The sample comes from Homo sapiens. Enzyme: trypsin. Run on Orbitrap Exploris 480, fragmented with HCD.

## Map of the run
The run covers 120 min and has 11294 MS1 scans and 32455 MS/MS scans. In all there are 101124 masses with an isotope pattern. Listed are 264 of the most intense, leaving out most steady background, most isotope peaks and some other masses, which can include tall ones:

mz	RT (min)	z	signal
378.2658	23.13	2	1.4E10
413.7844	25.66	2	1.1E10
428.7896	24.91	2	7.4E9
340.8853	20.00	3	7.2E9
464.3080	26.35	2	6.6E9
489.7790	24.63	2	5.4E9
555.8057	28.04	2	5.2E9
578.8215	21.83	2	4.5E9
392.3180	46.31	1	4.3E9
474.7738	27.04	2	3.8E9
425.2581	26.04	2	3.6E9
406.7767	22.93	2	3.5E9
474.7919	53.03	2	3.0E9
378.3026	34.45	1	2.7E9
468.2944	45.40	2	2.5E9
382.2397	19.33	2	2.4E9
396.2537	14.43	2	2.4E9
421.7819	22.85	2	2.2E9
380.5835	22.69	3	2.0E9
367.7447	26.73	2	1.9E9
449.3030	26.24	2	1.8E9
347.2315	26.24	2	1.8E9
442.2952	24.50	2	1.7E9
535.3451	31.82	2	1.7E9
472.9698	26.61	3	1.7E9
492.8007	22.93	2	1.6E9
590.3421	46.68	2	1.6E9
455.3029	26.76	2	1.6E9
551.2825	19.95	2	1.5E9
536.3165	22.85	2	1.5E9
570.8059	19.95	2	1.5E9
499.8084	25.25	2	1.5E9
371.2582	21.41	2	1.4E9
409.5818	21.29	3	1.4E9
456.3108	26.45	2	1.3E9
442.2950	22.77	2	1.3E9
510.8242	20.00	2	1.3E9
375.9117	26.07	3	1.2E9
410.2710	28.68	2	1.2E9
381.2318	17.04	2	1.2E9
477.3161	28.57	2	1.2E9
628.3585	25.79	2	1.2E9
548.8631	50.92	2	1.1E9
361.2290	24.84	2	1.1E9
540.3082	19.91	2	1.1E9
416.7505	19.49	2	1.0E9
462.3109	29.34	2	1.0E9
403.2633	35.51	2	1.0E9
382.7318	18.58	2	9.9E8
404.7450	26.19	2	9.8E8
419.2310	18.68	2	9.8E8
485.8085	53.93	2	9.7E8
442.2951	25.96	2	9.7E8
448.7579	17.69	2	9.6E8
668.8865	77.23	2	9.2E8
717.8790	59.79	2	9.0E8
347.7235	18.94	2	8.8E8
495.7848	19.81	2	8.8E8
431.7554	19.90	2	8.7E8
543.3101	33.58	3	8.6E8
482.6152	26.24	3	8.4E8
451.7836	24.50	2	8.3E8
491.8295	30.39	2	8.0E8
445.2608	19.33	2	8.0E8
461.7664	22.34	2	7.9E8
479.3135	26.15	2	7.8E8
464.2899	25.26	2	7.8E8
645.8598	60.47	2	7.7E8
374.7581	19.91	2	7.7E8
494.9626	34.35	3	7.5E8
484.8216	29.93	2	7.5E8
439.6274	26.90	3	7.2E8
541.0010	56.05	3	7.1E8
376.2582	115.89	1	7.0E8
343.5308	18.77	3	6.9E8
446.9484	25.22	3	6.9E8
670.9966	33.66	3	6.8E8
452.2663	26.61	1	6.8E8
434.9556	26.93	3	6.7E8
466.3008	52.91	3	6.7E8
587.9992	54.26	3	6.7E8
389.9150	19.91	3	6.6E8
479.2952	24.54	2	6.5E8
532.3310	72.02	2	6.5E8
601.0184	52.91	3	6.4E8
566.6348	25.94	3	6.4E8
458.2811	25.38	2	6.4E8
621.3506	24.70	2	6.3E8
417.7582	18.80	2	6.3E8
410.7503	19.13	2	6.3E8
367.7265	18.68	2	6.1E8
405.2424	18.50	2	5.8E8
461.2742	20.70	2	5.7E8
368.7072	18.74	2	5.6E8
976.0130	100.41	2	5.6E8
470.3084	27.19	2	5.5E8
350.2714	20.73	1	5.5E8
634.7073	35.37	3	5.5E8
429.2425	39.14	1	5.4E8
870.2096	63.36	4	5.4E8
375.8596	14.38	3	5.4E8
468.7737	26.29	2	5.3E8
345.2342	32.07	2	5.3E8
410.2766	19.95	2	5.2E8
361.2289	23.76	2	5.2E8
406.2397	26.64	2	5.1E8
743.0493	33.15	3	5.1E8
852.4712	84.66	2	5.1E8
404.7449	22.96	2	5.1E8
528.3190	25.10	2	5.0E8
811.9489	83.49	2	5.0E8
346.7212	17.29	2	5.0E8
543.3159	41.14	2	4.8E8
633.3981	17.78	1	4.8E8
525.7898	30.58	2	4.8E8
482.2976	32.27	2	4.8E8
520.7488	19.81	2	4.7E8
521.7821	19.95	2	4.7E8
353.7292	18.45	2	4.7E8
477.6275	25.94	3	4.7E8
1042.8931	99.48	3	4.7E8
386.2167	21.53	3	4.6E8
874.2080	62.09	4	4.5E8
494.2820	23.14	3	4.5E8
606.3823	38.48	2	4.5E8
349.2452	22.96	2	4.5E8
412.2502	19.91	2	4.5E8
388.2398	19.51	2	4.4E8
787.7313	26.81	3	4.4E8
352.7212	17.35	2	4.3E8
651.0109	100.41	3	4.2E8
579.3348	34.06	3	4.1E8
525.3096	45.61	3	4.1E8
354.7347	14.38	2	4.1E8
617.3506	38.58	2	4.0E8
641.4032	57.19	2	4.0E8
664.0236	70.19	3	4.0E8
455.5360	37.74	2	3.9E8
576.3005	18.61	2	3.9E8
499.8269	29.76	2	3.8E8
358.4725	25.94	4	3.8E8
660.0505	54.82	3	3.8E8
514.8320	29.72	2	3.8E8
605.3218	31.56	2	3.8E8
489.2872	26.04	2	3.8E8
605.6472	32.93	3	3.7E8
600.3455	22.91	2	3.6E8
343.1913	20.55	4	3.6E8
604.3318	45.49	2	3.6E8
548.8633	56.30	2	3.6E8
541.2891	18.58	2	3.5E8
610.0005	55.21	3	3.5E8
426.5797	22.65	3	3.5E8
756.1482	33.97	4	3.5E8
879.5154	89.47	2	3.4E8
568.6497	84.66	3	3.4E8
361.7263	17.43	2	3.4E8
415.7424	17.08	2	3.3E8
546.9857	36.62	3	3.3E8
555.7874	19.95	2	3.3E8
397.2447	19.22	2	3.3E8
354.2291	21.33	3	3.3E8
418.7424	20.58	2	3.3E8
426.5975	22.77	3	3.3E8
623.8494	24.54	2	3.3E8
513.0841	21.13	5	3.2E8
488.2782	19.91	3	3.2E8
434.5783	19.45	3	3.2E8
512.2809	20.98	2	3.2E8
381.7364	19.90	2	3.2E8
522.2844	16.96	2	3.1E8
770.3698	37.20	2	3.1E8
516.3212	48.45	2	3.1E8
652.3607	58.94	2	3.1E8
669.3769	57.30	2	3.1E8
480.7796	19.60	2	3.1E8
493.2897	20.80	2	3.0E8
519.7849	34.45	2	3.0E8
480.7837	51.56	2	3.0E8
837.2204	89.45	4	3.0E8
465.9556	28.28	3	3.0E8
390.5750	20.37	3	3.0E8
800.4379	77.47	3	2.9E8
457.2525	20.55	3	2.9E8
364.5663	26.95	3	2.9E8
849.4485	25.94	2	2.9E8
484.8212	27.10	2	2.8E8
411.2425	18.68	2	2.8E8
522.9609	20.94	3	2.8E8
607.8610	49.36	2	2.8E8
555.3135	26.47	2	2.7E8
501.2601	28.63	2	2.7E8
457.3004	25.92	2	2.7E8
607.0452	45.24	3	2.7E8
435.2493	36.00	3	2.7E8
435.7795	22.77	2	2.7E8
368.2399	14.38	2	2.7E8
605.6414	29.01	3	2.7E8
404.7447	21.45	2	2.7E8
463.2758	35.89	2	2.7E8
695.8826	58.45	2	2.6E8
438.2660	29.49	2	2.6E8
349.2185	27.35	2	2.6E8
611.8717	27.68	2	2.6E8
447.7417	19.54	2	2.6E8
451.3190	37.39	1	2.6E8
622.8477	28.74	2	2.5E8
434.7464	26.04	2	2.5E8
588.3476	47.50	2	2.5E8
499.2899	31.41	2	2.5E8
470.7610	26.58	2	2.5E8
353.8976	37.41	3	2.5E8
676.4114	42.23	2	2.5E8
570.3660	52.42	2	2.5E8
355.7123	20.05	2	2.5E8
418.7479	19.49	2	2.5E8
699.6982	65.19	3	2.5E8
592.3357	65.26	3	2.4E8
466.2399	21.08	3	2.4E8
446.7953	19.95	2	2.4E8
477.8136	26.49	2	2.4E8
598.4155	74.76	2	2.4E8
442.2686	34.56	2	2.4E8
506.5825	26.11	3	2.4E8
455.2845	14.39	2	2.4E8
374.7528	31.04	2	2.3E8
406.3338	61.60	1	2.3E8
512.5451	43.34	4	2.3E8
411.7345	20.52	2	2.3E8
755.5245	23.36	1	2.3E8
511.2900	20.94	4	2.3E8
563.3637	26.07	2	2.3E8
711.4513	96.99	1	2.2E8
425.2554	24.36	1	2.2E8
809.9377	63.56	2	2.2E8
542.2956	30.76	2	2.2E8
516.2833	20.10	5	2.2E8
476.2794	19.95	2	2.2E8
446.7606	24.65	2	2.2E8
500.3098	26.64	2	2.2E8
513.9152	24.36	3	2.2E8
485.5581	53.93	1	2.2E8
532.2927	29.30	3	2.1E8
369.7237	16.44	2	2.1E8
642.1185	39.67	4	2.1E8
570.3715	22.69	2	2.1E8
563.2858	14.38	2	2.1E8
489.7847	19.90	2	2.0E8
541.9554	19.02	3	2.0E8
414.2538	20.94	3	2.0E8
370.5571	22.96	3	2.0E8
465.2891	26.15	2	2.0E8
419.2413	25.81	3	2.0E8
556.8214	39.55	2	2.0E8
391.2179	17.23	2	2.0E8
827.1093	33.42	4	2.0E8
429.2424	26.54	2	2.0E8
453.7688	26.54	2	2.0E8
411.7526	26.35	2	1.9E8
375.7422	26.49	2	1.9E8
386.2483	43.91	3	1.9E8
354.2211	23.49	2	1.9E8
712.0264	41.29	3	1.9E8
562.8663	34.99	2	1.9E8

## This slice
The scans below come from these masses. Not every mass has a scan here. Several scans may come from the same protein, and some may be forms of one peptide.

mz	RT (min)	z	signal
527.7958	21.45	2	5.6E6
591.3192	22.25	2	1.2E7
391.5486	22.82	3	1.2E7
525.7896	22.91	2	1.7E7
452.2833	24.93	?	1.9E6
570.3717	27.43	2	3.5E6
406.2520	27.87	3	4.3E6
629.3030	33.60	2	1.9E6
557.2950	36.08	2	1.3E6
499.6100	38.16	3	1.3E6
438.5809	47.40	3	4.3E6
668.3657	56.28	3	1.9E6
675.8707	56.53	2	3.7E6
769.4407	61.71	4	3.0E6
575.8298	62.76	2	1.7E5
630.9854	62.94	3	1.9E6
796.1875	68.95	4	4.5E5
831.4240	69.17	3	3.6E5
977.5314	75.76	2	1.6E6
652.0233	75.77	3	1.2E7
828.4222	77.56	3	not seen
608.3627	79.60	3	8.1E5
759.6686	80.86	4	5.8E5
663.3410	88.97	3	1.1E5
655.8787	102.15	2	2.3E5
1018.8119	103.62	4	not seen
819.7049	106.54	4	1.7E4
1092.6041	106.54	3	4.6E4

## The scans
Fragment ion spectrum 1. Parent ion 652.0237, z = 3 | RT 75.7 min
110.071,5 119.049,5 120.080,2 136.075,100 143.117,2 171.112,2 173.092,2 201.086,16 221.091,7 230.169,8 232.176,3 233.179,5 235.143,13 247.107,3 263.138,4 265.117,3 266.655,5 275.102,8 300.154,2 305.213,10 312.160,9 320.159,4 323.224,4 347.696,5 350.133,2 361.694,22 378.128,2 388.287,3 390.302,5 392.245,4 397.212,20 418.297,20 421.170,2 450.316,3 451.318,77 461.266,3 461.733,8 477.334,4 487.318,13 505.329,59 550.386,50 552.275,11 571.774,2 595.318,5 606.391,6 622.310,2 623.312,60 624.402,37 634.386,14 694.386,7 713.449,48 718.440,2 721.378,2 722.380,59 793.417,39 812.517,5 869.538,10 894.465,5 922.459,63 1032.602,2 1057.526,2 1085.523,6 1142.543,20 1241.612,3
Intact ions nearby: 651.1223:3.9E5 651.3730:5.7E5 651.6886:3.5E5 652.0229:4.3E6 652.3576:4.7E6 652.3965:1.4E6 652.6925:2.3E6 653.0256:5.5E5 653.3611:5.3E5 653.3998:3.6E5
Sequence: [TMTpro]-SC[Carbamidomethyl]AVAEYGVYVK[TMTpro]
Probability: 0.99
Protein: Haptoglobin (HP, P00738) (or a close relative)
Peak annotations: 136.075 = imm Y, 143.117 = int AV-CO, 171.112 = int AV, 173.092 = int AE-CO, 201.086 = int AE, 221.091 = int YG, 235.143 = int VY-CO, 263.138 = int VY, 300.154 = int VAE, 305.213 = whole tag, 320.159 = int YGV, 350.133 = int EYG, 392.245 = b1, 421.170 = int AEYG, 451.318 = y1, 550.386 = y2, 552.275 = b2, 595.318 = a3, 623.312 = b3, 694.386 = a4, 713.449 = y3, 722.380 = b4, 793.417 = b5, 812.517 = y4, 869.538 = y5, 894.465 = a6, 922.459 = b6, 1032.602 = y6, 1057.526 = a7, 1085.523 = b7, 1142.543 = b8, 1241.612 = b9

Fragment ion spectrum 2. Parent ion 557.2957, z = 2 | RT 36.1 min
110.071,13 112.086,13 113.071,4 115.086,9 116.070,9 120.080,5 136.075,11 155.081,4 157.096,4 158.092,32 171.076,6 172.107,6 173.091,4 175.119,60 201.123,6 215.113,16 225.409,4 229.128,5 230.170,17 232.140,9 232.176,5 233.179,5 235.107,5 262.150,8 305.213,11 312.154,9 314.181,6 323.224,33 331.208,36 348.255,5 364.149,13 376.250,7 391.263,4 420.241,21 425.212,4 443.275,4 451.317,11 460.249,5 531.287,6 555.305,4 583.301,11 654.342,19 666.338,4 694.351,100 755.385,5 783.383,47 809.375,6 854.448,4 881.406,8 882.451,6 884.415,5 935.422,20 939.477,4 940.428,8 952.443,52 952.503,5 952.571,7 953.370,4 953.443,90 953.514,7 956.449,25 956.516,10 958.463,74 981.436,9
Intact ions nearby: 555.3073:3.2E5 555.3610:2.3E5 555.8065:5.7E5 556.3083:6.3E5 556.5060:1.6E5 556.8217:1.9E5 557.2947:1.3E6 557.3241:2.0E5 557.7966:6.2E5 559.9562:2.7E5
Sequence: [TMTpro]-DYAEVGR
Probability: 0.99
Protein: Haptoglobin (HP, P00738)
Peak annotations: 112.086 = imm R-NH3, 136.075 = imm Y, 157.096 = int VG, 158.092 = y1-NH3, 175.119 = y1, 215.113 = y2-NH3, 232.140 = y2, 235.107 = int YA, 305.213 = whole tag, 314.181 = y3-NH3, 331.208 = y3, 364.149 = int YAE, 420.241 = b1, 460.249 = y4, 531.287 = y5, 555.305 = a2, 583.301 = b2, 654.342 = b3, 694.351 = y6, 755.385 = a4, 783.383 = b4, 882.451 = b5, 939.477 = b6

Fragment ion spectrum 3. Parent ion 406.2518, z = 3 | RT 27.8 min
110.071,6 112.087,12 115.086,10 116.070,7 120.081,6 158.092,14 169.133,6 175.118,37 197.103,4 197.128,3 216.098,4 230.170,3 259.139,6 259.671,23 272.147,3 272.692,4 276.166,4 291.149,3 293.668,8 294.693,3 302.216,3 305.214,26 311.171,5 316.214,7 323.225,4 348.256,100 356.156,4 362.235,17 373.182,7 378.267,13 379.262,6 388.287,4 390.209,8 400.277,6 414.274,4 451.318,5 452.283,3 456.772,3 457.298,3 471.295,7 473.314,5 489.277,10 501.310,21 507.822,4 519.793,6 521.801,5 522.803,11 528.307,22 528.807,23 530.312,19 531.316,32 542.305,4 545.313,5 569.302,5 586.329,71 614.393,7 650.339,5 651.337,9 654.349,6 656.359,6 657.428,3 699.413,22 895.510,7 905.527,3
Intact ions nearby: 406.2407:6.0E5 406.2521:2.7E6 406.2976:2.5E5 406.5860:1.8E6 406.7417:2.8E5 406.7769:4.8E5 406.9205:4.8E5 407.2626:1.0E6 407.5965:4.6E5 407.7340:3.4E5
Sequence: [TMTpro]-GRIPVNTR
Probability: 0.99
Protein: Dihydrolipoyl dehydrogenase, mitochondrial (DLD, P09622)
Peak annotations: 112.087 = imm R-NH3, 158.092 = y1-NH3, 175.118 = y1, 259.139 = y2-NH3, 259.671 = b2++, 276.166 = y2, 293.668 = y5++, 305.214 = whole tag, 311.171 = int PVN, 316.214 = b3++, 362.235 = b1, 373.182 = y3-NH3, 390.209 = y3, 414.274 = b5++, 471.295 = b6++, 489.277 = y4, 501.310 = b2-NH3, 569.302 = y5-NH3, 586.329 = y5, 614.393 = b3-NH3, 699.413 = y6

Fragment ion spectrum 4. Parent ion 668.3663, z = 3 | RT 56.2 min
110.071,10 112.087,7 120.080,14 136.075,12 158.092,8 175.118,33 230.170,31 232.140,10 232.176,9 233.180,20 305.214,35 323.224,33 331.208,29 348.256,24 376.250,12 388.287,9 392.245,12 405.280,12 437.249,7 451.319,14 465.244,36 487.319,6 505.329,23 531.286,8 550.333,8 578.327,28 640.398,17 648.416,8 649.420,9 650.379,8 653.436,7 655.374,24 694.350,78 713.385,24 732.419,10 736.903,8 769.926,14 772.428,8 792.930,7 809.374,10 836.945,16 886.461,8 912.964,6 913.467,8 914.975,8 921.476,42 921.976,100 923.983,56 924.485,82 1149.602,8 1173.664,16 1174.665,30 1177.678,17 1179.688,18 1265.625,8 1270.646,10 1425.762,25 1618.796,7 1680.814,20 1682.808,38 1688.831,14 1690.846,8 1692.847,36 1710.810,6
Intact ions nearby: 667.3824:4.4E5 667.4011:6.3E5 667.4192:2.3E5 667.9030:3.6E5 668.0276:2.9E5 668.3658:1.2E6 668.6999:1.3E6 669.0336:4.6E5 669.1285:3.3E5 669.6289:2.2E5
Against scan 2, this peptide measures about 889.50 Da heavier. Recurring here: that scan's y1, y2, y3, y5 and y6.
Sequence: [TMTpro]-C[Carbamidomethyl]LPSK[TMTpro]DYAEVGR
Probability: 0.99
Protein: Haptoglobin (HP, P00738)
Peak annotations: 112.087 = imm R-NH3, 136.075 = imm Y, 158.092 = y1-NH3, 175.118 = y1, 232.140 = y2, 305.214 = whole tag, 331.208 = y3, 437.249 = a1, 465.244 = b1, 531.286 = y5, 550.333 = a2, 578.327 = b2, 655.374 = b6++, 694.350 = y6, 713.385 = y10++, 732.419 = int PSK[TMTpro]D, 736.903 = b7++, 769.926 = y11++, 772.428 = b8++, 809.374 = y7, 836.945 = b9++, 1177.678 = b5-NH3, 1425.762 = y10

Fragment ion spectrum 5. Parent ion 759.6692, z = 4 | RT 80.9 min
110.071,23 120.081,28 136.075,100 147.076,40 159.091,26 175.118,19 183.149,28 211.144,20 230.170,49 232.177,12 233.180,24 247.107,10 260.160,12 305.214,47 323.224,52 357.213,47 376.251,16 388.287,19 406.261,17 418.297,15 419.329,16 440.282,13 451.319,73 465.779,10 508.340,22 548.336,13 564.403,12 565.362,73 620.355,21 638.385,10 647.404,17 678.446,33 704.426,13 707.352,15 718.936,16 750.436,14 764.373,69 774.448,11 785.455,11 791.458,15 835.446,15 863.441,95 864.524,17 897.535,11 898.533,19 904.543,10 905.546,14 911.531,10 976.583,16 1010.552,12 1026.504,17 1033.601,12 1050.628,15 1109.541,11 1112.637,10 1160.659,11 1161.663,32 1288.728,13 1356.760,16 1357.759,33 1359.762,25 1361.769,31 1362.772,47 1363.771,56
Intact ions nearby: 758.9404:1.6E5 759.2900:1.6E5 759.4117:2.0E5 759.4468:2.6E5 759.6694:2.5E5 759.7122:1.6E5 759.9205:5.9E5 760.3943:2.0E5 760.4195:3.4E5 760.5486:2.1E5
Sequence: [TMTpro]-TEGDGVYTLNNE[Methyl]K[TMTpro]QWINK[TMTpro]
Probability: 0.85
Protein: Haptoglobin (HP, P00738)
Peak annotations: 136.075 = imm Y, 159.091 = imm W, 305.214 = whole tag, 406.261 = b1, 451.319 = y1, 548.336 = y2-NH3, 565.362 = y2, 678.446 = y3, 704.426 = y6-NH3++, 707.352 = b4, 764.373 = b5, 835.446 = a6, 863.441 = b6, 864.524 = y4, 1026.504 = b7, 1109.541 = b8-H2O

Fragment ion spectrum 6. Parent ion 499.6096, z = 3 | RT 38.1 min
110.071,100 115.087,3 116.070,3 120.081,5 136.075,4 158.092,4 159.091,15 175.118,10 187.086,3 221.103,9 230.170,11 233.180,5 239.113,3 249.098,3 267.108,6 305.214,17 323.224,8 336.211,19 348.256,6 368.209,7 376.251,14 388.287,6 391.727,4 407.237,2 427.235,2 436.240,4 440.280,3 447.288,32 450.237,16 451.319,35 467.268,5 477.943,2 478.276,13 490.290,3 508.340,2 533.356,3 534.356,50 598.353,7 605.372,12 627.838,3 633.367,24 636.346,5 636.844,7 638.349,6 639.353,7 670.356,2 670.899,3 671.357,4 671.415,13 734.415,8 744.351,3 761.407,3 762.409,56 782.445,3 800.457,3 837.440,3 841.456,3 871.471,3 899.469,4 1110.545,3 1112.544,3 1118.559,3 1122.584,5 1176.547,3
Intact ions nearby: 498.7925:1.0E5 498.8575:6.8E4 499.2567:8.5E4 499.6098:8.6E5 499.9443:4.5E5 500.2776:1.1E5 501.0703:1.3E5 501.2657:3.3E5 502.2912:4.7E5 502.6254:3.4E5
Sequence: [TMTpro]-AAWEHM[Oxidation]K[TMTpro]
Probability: 0.98
Protein: Peroxisomal multifunctional enzyme type 2 (HSD17B4, P51659)
Peak annotations: 110.071 = imm H, 159.091 = imm W, 239.113 = int EH-CO, 249.098 = int EH-H2O, 267.108 = int EH, 305.214 = whole tag, 336.211 = y3-CH4SO++, 348.256 = a1, 368.209 = y3++, 376.251 = b1, 447.288 = b2, 450.237 = b5++, 451.319 = y1, 478.276 = parent-CH4SO+++, 534.356 = y2-CH4SO, 598.353 = y2, 605.372 = a3, 633.367 = b3, 671.415 = y3-CH4SO, 734.415 = a4, 762.409 = b4, 800.457 = y4-CH4SO, 871.471 = a5, 899.469 = b5

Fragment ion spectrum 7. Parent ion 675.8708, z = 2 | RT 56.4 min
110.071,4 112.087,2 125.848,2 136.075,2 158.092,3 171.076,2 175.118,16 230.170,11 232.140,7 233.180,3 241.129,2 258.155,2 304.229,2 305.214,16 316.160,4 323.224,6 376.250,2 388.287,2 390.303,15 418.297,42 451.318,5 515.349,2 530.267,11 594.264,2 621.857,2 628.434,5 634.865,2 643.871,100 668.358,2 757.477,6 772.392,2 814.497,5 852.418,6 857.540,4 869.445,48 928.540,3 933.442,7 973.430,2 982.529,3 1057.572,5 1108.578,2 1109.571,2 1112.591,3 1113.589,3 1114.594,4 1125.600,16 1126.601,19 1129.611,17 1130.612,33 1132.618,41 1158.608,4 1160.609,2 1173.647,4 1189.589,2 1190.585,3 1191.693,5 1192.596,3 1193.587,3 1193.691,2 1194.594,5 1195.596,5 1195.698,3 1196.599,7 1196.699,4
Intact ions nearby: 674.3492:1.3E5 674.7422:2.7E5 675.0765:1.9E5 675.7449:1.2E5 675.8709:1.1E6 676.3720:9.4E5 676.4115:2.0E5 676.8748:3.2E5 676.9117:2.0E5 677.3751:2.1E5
Sequence: [TMTpro]-LPLEGNTM[Oxidation]R
Probability: 0.99
Protein: Nidogen-1 (NID1, P14543)
Peak annotations: 112.087 = imm R-NH3, 158.092 = y1-NH3, 175.118 = y1, 258.155 = y2-CH4SO, 305.214 = whole tag, 390.303 = a1, 418.297 = b1, 515.349 = b2, 530.267 = y5-CH4SO, 594.264 = y5, 628.434 = b3, 643.871 = parent-CH4SO++, 757.477 = b4, 772.392 = y7-CH4SO, 814.497 = b5, 869.445 = y8-CH4SO, 928.540 = b6, 933.442 = y8, 1158.608 = b8-H2O

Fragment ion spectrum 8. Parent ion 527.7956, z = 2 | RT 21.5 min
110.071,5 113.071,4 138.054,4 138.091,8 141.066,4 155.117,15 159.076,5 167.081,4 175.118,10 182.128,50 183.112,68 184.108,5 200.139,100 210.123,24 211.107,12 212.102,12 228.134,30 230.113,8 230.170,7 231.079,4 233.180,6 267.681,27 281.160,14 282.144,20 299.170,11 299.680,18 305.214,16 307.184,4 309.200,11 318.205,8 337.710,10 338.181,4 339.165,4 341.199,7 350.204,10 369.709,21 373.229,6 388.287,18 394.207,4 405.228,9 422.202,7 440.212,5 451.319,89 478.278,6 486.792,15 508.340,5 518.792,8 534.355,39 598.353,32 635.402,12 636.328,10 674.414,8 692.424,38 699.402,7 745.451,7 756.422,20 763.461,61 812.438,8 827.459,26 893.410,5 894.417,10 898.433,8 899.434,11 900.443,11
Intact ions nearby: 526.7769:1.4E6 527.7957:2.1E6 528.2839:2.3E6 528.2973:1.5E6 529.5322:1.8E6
Sequence: QVAGTM[Oxidation]K[TMTpro]
Probability: 0.99
Protein: ATP synthase F(1) complex subunit alpha, mitochondrial (ATP5F1A, P25705)
Peak annotations: 141.066 = int GT-H2O, 159.076 = int GT, 200.139 = a2, 210.123 = b2-H2O, 211.107 = b2-NH3, 212.102 = int AGT-H2O, 228.134 = b2, 230.113 = int AGT, 281.160 = b3-H2O, 282.144 = b3-NH3, 299.170 = b3, 305.214 = whole tag, 338.181 = b4-H2O, 339.165 = b4-NH3, 369.709 = y4-H2O++, 405.228 = y5-H2O++, 440.212 = b5-NH3, 451.319 = y1, 518.792 = parent-H2O++, 534.355 = y2-CH4SO, 598.353 = y2, 635.402 = y3-CH4SO, 692.424 = y4-CH4SO, 699.402 = y3, 756.422 = y4, 763.461 = y5-CH4SO, 827.459 = y5

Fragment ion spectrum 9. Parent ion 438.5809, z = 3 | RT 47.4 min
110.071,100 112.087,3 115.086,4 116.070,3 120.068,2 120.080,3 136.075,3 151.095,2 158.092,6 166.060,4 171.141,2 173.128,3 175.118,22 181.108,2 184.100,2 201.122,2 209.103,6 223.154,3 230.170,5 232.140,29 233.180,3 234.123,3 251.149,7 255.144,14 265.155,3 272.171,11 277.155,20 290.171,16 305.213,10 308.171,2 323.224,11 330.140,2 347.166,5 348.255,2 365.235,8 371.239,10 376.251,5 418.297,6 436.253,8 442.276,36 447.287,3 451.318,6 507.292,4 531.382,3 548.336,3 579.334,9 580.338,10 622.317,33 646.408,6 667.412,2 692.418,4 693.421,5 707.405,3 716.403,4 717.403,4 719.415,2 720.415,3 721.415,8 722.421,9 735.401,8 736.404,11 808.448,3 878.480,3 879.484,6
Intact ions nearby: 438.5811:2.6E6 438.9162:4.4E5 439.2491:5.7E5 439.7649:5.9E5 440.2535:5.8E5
Sequence: [TMTpro]-MADLHAVPR
Probability: 0.99
Protein: Dihydropyrimidinase-related protein 3 (DPYSL3, Q14195)
Peak annotations: 110.071 = imm H, 112.087 = imm R-NH3, 158.092 = y1-NH3, 175.118 = y1, 181.108 = int HA-CO, 209.103 = int HA, 223.154 = int LH-CO, 251.149 = int LH, 255.144 = y2-NH3, 272.171 = y2, 290.171 = y5++, 305.213 = whole tag, 308.171 = int HAV, 371.239 = y3, 436.253 = b1, 442.276 = y4, 507.292 = b2, 579.334 = y5, 622.317 = b3, 692.418 = y6, 707.405 = a4, 735.401 = b4, 878.480 = y8

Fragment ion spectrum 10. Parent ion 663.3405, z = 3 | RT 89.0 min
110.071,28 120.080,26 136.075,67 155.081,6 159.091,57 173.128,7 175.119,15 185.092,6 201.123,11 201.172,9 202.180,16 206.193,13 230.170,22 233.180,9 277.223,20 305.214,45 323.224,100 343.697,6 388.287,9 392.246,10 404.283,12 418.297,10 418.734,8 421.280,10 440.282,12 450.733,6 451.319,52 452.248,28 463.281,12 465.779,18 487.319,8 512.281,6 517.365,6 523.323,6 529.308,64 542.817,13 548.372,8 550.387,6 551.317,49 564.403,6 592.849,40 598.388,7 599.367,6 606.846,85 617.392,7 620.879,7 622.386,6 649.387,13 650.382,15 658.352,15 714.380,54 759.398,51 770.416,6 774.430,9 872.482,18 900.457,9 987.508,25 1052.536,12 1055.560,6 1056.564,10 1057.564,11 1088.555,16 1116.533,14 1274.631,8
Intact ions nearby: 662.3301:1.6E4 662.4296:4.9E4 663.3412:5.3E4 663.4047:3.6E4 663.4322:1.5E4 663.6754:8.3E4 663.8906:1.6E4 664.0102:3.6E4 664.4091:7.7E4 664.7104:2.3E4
Sequence: [TMTpro]-M[Oxidation]VYWTDITEPSIGR
Probability: 0.99
Protein: Nidogen-1 (NID1, P14543)
Peak annotations: 136.075 = imm Y, 159.091 = imm W, 175.119 = y1, 305.214 = whole tag, 452.248 = b1, 487.319 = b2-CH4SO, 512.281 = y5-NH3, 523.323 = a2, 529.308 = y5, 551.317 = b2, 650.382 = b3-CH4SO, 658.352 = y6, 714.380 = b3, 759.398 = y7, 872.482 = y8, 900.457 = b4, 987.508 = y9, 1052.536 = b6-CH4SO, 1088.555 = y10, 1116.533 = b6, 1274.631 = y11

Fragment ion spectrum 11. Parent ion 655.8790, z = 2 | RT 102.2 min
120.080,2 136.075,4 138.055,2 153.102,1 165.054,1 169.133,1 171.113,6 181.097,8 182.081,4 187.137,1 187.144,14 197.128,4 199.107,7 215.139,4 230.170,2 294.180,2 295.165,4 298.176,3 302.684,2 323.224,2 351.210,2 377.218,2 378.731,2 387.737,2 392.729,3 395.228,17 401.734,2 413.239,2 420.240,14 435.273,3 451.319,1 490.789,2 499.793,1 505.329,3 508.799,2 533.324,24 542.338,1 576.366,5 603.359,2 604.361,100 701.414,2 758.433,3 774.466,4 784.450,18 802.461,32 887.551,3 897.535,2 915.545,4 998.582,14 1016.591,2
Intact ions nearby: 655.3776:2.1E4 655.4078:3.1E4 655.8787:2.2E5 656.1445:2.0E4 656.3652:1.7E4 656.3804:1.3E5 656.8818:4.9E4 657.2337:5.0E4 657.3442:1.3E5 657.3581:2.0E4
Sequence: [TMTpro]-DIAPTLTLY
Probability: 0.99
Protein: Haptoglobin (HP, P00738) (or a close relative)
Peak annotations: 136.075 = imm Y, 171.113 = int PT-CO, 181.097 = int PT-H2O, 182.081 = y1, 187.144 = int TL-CO, 197.128 = int TL-H2O, 199.107 = int PT, 215.139 = int TL, 295.165 = y2, 413.239 = int PTLT, 420.240 = b1, 505.329 = a2, 533.324 = b2, 576.366 = a3, 604.361 = b3, 701.414 = b4, 774.466 = a5, 784.450 = b5-H2O, 802.461 = b5, 887.551 = a6, 897.535 = b6-H2O, 915.545 = b6, 998.582 = b7-H2O, 1016.591 = b7

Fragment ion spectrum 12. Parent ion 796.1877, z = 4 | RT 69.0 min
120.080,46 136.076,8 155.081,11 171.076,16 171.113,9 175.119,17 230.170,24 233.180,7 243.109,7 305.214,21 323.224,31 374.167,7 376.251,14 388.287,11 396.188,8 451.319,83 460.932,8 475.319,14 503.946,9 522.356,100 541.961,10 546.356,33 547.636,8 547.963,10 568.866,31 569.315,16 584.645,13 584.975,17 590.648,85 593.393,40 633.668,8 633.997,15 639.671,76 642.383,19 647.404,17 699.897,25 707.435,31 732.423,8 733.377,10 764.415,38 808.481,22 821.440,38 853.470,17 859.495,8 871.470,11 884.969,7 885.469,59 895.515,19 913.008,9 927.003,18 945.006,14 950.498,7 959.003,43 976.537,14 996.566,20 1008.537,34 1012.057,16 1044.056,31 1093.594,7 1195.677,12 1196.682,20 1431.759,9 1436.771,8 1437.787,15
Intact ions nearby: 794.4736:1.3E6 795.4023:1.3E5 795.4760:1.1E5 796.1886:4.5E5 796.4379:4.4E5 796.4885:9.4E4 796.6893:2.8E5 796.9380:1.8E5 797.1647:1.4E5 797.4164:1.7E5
Sequence: [TMTpro]-AVATGK[TMTpro]M[Oxidation]DENQFVAVTSTNAAK[TMTpro]
Probability: 0.99
Protein: Dihydropyrimidinase-related protein 3 (DPYSL3, Q14195) (or a close relative)
Peak annotations: 120.080 = imm F, 171.113 = int VA, 243.109 = int NQ, 305.214 = whole tag, 374.167 = int STNA, 376.251 = b1, 451.319 = y1, 475.319 = b2, 522.356 = y2, 546.356 = b3, 568.866 = b6++, 593.393 = y3, 642.383 = b7++, 647.404 = b4, 699.897 = b8++, 707.435 = y4, 764.415 = b9++, 808.481 = y5, 821.440 = b10++, 885.469 = b11++, 895.515 = y6, 950.498 = b12-NH3++, 959.003 = b12++, 996.566 = y7, 1008.537 = b13++, 1044.056 = b14++, 1093.594 = b15++

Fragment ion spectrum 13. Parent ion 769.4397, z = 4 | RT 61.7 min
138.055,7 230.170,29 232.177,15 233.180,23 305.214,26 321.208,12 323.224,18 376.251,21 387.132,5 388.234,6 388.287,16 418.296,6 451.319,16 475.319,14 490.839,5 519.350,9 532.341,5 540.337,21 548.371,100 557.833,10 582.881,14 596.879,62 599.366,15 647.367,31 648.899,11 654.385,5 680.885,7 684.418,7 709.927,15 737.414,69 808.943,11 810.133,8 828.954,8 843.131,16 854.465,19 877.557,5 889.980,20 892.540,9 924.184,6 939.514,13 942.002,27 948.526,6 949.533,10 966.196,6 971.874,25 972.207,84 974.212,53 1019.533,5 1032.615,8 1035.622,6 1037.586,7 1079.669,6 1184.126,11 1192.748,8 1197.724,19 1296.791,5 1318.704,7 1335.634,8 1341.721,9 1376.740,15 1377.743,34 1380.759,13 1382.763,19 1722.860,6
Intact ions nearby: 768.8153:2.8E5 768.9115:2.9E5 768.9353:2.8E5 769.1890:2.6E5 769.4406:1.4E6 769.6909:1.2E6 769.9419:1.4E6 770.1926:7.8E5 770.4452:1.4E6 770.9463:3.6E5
Sequence: [TMTpro]-AVGDK[TMTpro]LPEC[Carbamidomethyl]EAVC[Carbamidomethyl]GK[TMTpro]PK[TMTpro]
Probability: 0.99
Protein: Haptoglobin (HP, P00738) (or a close relative)
Peak annotations: 305.214 = whole tag, 376.251 = b1, 387.132 = int PEC[Carbamidomethyl], 451.319 = y1, 475.319 = b2, 490.839 = y3++, 519.350 = y4++, 532.341 = b3, 540.337 = b5++, 548.371 = y2, 596.879 = b6++, 599.366 = y5++, 647.367 = b4, 648.899 = y6++, 684.418 = y7++, 709.927 = b8++, 810.133 = y13+++, 828.954 = y9++, 843.131 = b15+++, 854.465 = b10++, 889.980 = b11++, 939.514 = b12++, 942.002 = y11++, 1019.533 = b13++, 1079.669 = b5, 1192.748 = b6, 1197.724 = y5, 1296.791 = y6

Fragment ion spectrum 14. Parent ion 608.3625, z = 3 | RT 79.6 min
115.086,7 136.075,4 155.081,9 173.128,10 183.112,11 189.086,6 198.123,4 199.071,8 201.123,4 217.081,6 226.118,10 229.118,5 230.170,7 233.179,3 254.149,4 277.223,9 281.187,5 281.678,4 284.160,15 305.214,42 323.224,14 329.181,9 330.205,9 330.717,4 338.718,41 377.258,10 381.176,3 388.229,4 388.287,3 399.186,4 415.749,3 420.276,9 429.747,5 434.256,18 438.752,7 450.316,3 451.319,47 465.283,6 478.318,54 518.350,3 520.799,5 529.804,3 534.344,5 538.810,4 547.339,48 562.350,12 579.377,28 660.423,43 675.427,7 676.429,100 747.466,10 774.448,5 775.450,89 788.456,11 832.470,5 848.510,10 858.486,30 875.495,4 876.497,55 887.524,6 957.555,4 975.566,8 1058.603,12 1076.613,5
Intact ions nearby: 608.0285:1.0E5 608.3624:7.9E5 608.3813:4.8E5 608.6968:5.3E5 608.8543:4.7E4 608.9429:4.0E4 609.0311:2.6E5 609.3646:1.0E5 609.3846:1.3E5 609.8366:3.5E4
Sequence: [TMTpro]-ELLDTVTAPQK[TMTpro]
Probability: 0.99
Protein: Pigment epithelium-derived factor (SERPINF1, P36955)
Peak annotations: 173.128 = int TV-CO, 183.112 = int TV-H2O, 189.086 = int DT-CO, 198.123 = int PQ-CO, 199.071 = int DT-H2O, 201.123 = int TV, 217.081 = int DT, 226.118 = int PQ, 229.118 = int LD, 281.678 = y2-NH3++, 305.214 = whole tag, 330.205 = y3-NH3++, 338.718 = y3++, 434.256 = b1, 451.319 = y1, 547.339 = b2, 562.350 = y2-NH3, 579.377 = y2, 660.423 = b3, 676.429 = y3, 747.466 = y4, 775.450 = b4, 848.510 = y5, 858.486 = b5-H2O, 876.497 = b5, 957.555 = b6-H2O, 975.566 = b6, 1058.603 = b7-H2O, 1076.613 = b7

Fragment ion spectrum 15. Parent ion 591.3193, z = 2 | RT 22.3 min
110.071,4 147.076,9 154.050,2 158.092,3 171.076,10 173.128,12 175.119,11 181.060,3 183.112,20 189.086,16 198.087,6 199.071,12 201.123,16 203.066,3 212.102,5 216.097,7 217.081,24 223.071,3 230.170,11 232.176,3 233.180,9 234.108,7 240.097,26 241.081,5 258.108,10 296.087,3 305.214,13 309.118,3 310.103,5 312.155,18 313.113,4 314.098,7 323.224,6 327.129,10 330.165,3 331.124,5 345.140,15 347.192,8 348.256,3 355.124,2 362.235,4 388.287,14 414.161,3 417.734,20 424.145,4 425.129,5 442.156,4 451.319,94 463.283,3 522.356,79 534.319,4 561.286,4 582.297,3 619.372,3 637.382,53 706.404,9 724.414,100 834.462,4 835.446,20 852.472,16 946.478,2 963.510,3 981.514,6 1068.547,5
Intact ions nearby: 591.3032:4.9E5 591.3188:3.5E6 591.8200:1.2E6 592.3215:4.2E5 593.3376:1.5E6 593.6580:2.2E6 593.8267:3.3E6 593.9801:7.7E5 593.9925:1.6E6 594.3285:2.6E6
Sequence: ISEQSDAK[TMTpro]
Probability: 0.99
Protein: ATP synthase F(1) complex subunit alpha, mitochondrial (ATP5F1A, P25705)
Peak annotations: 173.128 = a2, 183.112 = b2-H2O, 189.086 = int SE-CO, 198.087 = int QS-H2O, 199.071 = int SE-H2O, 201.123 = b2, 203.066 = int SD, 216.097 = int QS, 217.081 = int SE, 240.097 = int EQ-H2O, 258.108 = int EQ, 305.214 = whole tag, 312.155 = b3-H2O, 313.113 = int QSD-H2O, 327.129 = int SEQ-H2O, 330.165 = b3, 331.124 = int QSD, 345.140 = int SEQ, 417.734 = y5-H2O++, 451.319 = y1, 522.356 = y2, 619.372 = y3-H2O, 637.382 = y3, 706.404 = y4-H2O, 724.414 = y4, 834.462 = y5-H2O, 835.446 = y5-NH3, 852.472 = y5, 963.510 = y6-H2O, 981.514 = y6, 1068.547 = y7

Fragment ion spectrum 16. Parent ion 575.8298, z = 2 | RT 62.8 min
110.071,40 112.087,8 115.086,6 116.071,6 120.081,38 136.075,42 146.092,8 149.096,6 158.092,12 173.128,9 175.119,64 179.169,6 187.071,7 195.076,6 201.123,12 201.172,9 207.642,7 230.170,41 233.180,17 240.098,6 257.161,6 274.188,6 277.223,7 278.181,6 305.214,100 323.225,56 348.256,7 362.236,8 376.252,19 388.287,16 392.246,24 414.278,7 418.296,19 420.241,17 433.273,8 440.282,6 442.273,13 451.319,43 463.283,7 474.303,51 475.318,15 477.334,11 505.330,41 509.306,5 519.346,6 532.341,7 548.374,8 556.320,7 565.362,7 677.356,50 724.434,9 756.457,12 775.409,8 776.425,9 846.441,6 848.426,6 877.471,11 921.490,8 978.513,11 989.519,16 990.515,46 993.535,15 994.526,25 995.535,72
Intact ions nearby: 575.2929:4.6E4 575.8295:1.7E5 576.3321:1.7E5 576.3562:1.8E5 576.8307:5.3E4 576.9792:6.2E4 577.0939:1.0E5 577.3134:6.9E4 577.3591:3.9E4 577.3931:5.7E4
Sequence: [TMTpro]-AWDVTVR
Probability: 0.90
Protein: Glycogen phosphorylase, muscle form (PYGM, P11217)
Peak annotations: 112.087 = imm R-NH3, 158.092 = y1-NH3, 175.119 = y1, 257.161 = y2-NH3, 274.188 = y2, 305.214 = whole tag, 348.256 = a1, 376.252 = b1, 474.303 = y4, 677.356 = b3, 775.409 = y6, 776.425 = b4, 877.471 = b5

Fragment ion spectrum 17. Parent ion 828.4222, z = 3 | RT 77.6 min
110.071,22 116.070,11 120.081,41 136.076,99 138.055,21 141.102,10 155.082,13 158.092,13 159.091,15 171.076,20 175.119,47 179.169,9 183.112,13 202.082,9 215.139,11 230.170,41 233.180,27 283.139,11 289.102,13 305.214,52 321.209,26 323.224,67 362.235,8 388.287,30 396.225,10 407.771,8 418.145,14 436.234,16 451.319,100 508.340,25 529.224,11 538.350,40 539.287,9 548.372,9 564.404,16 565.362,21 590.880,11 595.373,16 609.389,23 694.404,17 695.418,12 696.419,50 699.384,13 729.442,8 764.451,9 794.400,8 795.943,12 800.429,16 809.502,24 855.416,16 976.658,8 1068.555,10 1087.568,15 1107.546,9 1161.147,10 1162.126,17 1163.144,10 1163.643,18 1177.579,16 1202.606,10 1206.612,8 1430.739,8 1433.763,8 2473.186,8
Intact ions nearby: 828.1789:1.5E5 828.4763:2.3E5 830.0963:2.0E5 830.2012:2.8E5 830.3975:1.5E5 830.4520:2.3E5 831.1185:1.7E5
Sequence: unidentified

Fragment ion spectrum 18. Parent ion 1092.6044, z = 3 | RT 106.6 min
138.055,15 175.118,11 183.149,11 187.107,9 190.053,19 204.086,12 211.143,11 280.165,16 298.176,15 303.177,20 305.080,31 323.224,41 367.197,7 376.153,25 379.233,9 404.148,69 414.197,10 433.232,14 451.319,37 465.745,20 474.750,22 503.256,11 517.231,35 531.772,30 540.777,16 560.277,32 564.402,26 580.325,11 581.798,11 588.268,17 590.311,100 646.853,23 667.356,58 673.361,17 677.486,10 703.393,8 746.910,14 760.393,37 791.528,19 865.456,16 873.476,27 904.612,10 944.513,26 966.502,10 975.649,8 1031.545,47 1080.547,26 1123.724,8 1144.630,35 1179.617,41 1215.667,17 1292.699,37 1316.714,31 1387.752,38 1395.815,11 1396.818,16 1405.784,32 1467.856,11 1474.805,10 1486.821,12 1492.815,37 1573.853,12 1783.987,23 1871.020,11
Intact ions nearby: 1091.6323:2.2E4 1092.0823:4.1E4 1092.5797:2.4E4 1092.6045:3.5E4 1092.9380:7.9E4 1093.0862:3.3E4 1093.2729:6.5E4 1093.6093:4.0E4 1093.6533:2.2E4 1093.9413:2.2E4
Sequence: [TMTpro]-SSTSPTTNVLLSPLSVATALSALSLGAEQR
Probability: 0.99
Protein: Pigment epithelium-derived factor (SERPINF1, P36955)
Peak annotations: 175.118 = y1, 183.149 = int PL-CO, 187.107 = int SV, 211.143 = int PL, 280.165 = int LSP-H2O, 298.176 = int LSP, 303.177 = y2, 414.197 = int PTTN, 503.256 = y4, 560.277 = y5, 580.325 = b3, 667.356 = b4, 673.361 = y6, 760.393 = y7, 865.456 = b6, 873.476 = y8, 944.513 = y9, 966.502 = b7, 1031.545 = y10, 1080.547 = b8, 1144.630 = y11, 1179.617 = b9, 1215.667 = y12, 1292.699 = b10, 1316.714 = y13, 1387.752 = y14, 1405.784 = b11, 1474.805 = b12-H2O, 1486.821 = y15, 1492.815 = b12, 1573.853 = y16, 1783.987 = y18, 1871.020 = y19

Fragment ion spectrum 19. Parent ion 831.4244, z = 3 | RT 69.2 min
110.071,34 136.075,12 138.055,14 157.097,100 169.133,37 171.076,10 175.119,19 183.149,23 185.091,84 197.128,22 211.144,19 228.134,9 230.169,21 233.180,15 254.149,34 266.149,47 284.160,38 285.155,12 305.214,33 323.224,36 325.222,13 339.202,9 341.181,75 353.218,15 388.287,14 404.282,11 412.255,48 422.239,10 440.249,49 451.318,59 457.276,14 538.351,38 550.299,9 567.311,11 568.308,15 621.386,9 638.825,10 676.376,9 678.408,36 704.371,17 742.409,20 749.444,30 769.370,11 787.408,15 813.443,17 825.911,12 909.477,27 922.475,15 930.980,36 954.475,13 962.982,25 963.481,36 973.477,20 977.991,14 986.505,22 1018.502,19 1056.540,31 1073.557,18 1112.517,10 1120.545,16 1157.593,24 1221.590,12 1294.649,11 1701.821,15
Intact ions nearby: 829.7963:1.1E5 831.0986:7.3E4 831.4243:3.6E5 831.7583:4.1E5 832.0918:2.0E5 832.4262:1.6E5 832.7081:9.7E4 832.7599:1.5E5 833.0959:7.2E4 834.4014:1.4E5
Sequence: SPVGVQPILNEHTFC[Carbamidomethyl]AGM[Oxidation]SK[TMTpro]
Probability: 0.99
Protein: Haptoglobin (HP, P00738)
Peak annotations: 110.071 = imm H, 157.097 = a2, 169.133 = int PV-CO, 183.149 = int PI-CO, 185.091 = b2, 197.128 = int PV, 211.144 = int PI, 228.134 = int VQ, 254.149 = int PVG, 266.149 = b3-H2O, 284.160 = b3, 285.155 = int GVQ, 305.214 = whole tag, 339.202 = int QPI, 341.181 = b4, 353.218 = int PVGV, 412.255 = a5, 422.239 = b5-H2O, 440.249 = b5, 451.318 = y1, 538.351 = y2, 550.299 = b6-H2O, 567.311 = int PILNE, 568.308 = b6, 621.386 = y3-CH4SO, 678.408 = y4-CH4SO, 704.371 = int PILNEH, 742.409 = y4, 749.444 = y5-CH4SO, 813.443 = y5, 909.477 = y6-CH4SO, 930.980 = y14-CH4SO++, 954.475 = y14-NH3++, 962.982 = y14++, 963.481 = y14++ isotope, 973.477 = y6, 1018.502 = y15-NH3++, 1056.540 = y7-CH4SO, 1120.545 = y7, 1157.593 = y8-CH4SO, 1221.590 = y8, 1294.649 = y9-CH4SO

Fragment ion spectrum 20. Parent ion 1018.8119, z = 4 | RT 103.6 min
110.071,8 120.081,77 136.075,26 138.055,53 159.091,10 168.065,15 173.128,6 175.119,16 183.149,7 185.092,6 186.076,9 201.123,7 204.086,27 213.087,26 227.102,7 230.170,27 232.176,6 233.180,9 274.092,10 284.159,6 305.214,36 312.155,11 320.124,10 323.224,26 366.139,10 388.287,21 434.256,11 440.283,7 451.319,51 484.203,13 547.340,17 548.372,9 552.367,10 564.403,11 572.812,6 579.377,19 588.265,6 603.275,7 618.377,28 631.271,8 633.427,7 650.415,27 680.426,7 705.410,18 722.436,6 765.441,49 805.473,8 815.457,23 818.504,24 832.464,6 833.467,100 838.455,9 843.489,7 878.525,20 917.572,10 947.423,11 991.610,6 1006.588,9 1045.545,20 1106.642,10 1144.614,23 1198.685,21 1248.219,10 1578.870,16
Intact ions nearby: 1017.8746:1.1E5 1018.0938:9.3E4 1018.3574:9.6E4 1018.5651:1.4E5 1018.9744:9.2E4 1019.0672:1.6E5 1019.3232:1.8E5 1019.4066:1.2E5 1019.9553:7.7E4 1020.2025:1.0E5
Sequence: [TMTpro]-ELASQPDVDGFLVGGASLK[TMTpro]PEFVDIIN[Deamidated]AK[TMTpro]Q at M+1
Probability: 0.85
Protein: Triosephosphate isomerase (TPI1, P60174)
Peak annotations: 120.081 = imm F, 173.128 = int SL-CO, 185.092 = int PD-CO, 201.123 = int SL, 213.087 = int PD, 227.102 = int PE, 305.214 = whole tag, 312.155 = int PDV, 320.124 = int DGF, 434.256 = b1, 484.203 = int PDVDG, 547.340 = b2, 579.377 = y2, 588.265 = int PEFVD, 618.377 = b3, 631.271 = int PDVDGF, 633.427 = int SLK[TMTpro], 650.415 = y3, 705.410 = b4, 765.441 = y4, 805.473 = a5, 815.457 = b5-H2O, 833.467 = b5, 878.525 = y5, 991.610 = y6, 1045.545 = b7, 1106.642 = y7, 1144.614 = b8, 1198.685 = y17++, 1248.219 = y18++, 1578.870 = y11

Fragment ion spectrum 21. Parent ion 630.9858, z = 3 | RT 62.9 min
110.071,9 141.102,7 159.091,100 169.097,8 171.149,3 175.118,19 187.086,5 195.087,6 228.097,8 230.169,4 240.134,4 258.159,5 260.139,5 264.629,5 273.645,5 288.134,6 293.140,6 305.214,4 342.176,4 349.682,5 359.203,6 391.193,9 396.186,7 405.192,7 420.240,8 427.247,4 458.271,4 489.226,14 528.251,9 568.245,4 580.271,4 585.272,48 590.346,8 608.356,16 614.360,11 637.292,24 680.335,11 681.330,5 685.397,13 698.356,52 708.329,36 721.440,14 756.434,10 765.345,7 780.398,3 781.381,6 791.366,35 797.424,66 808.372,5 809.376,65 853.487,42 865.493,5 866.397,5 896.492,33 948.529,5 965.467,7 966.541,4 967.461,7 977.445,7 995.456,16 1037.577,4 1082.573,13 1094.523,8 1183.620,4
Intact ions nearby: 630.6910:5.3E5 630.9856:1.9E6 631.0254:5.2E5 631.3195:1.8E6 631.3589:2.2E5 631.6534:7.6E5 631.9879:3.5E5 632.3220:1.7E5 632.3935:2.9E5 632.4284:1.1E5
Sequence: [TMTpro]-DC[Carbamidomethyl]GATWVVLGHSER
Probability: 0.99
Protein: Triosephosphate isomerase (TPI1, P60174)
Peak annotations: 110.071 = imm H, 159.091 = imm W, 175.118 = y1, 195.087 = int GH, 260.139 = int TW-CO, 264.629 = y4++, 288.134 = int TW, 293.140 = y5++, 305.214 = whole tag, 349.682 = y6++, 391.193 = y3, 420.240 = b1, 528.251 = y4, 568.245 = y5-NH3, 580.271 = b2, 585.272 = y5, 637.292 = b3, 680.335 = a4, 681.330 = y6-NH3, 698.356 = y6, 708.329 = b4, 780.398 = y7-NH3, 781.381 = a5, 791.366 = b5-H2O, 797.424 = y7, 809.376 = b5, 896.492 = y8, 967.461 = a6, 977.445 = b6-H2O, 995.456 = b6, 1082.573 = y9, 1094.523 = b7, 1183.620 = y10

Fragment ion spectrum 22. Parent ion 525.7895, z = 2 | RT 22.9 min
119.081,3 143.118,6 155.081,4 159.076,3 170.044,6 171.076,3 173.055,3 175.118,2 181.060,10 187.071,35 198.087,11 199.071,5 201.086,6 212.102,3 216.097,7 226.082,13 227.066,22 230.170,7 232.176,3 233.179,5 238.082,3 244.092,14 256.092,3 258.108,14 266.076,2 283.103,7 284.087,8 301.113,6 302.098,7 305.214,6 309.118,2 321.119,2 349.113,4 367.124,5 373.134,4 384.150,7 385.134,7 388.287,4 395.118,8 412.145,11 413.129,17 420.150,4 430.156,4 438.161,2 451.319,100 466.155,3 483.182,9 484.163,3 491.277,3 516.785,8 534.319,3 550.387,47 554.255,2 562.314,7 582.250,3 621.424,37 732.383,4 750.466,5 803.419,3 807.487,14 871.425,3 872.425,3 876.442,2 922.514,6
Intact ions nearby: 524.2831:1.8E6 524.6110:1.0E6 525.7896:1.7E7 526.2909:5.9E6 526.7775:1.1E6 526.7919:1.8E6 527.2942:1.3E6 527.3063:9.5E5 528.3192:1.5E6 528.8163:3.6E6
Sequence: ENDAAVK[TMTpro]
Probability: 0.90
Protein: Spermatogenesis-associated protein 17 (SPATA17, Q96L03)
Peak annotations: 159.076 = int DA-CO, 187.071 = int DA, 216.097 = a2, 226.082 = b2-H2O, 227.066 = b2-NH3, 244.092 = b2, 258.108 = int DAA, 301.113 = int NDA, 305.214 = whole tag, 412.145 = b4-H2O, 413.129 = b4-NH3, 430.156 = b4, 451.319 = y1, 483.182 = b5-H2O, 484.163 = b5-NH3, 516.785 = parent-H2O++, 550.387 = y2, 582.250 = b6-H2O, 621.424 = y3, 807.487 = y5

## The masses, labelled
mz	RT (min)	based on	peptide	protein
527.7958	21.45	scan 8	QVAGTM[Oxidation]K[TMTpro]	ATP5F1A
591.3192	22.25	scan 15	ISEQSDAK[TMTpro]	ATP5F1A
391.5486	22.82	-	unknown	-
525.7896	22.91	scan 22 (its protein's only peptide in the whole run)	ENDAAVK[TMTpro]	SPATA17 (rests on one peptide)
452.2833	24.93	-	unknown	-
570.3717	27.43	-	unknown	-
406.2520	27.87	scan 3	[TMTpro]-GRIPVNTR	DLD
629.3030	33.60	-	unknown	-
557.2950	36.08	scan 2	[TMTpro]-DYAEVGR	HP
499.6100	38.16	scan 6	[TMTpro]-AAWEHM[Oxidation]K[TMTpro]	HSD17B4
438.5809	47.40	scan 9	[TMTpro]-MADLHAVPR	DPYSL3
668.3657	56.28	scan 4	[TMTpro]-C[Carbamidomethyl]LPSK[TMTpro]DYAEVGR	HP
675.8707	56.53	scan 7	[TMTpro]-LPLEGNTM[Oxidation]R	NID1
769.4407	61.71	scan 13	[TMTpro]-AVGDK[TMTpro]LPEC[Carbamidomethyl]EAVC[Carbamidomethyl]GK[TMTpro]PK[TMTpro]	HP (or a close relative)
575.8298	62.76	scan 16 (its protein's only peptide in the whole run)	[TMTpro]-AWDVTVR	PYGM (rests on one peptide)
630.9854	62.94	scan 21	[TMTpro]-DC[Carbamidomethyl]GATWVVLGHSER	TPI1
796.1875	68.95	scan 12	[TMTpro]-AVATGK[TMTpro]M[Oxidation]DENQFVAVTSTNAAK[TMTpro]	DPYSL3 (or a close relative)
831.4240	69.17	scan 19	SPVGVQPILNEHTFC[Carbamidomethyl]AGM[Oxidation]SK[TMTpro]	HP
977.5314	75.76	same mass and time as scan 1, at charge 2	[TMTpro]-SC[Carbamidomethyl]AVAEYGVYVK[TMTpro]	HP (or a close relative)
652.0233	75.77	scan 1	[TMTpro]-SC[Carbamidomethyl]AVAEYGVYVK[TMTpro]	HP (or a close relative)
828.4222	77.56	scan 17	unknown	-
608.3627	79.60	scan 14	[TMTpro]-ELLDTVTAPQK[TMTpro]	SERPINF1
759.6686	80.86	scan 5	[TMTpro]-TEGDGVYTLNNE[Methyl]K[TMTpro]QWINK[TMTpro]	HP
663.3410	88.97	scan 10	[TMTpro]-M[Oxidation]VYWTDITEPSIGR	NID1
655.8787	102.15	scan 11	[TMTpro]-DIAPTLTLY	HP (or a close relative)
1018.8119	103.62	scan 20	[TMTpro]-ELASQPDVDGFLVGGASLK[TMTpro]PEFVDIIN[Deamidated]AK[TMTpro]Q at M+1	TPI1
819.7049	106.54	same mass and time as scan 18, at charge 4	[TMTpro]-SSTSPTTNVLLSPLSVATALSALSLGAEQR	SERPINF1
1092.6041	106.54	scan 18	[TMTpro]-SSTSPTTNVLLSPLSVATALSALSLGAEQR	SERPINF1

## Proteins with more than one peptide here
- Scans 1, 2, 4, 5, 11, 13 and 19: 7 peptides of Haptoglobin (HP, P00738). These scans cover residues 119-153, 216-224, 266-277, 326-345 and 380-391 of its 406 residues. 3 of the peptides could also come from a close relative.
- Scans 7 and 10: 2 peptides of Nidogen-1 (NID1, P14543). These scans cover residues 957-965 and 991-1004 of its 1247 residues.
- Scans 8 and 15: 2 peptides of ATP synthase F(1) complex subunit alpha, mitochondrial (ATP5F1A, P25705). These scans cover residues 428-434 and 532-539 of its 553 residues.
- Scans 9 and 12: 2 peptides of Dihydropyrimidinase-related protein 3 (DPYSL3, Q14195). These scans cover residues 369-390 and 488-496 of its 570 residues. 1 of the peptides could also come from a close relative.
- Scans 14 and 18: 2 peptides of Pigment epithelium-derived factor (SERPINF1, P36955). These scans cover residues 70-99 and 124-134 of its 418 residues.
- Scans 20 and 21: 2 peptides of Triosephosphate isomerase (TPI1, P60174). These scans cover residues 86-99 and 220-249 of its 249 residues.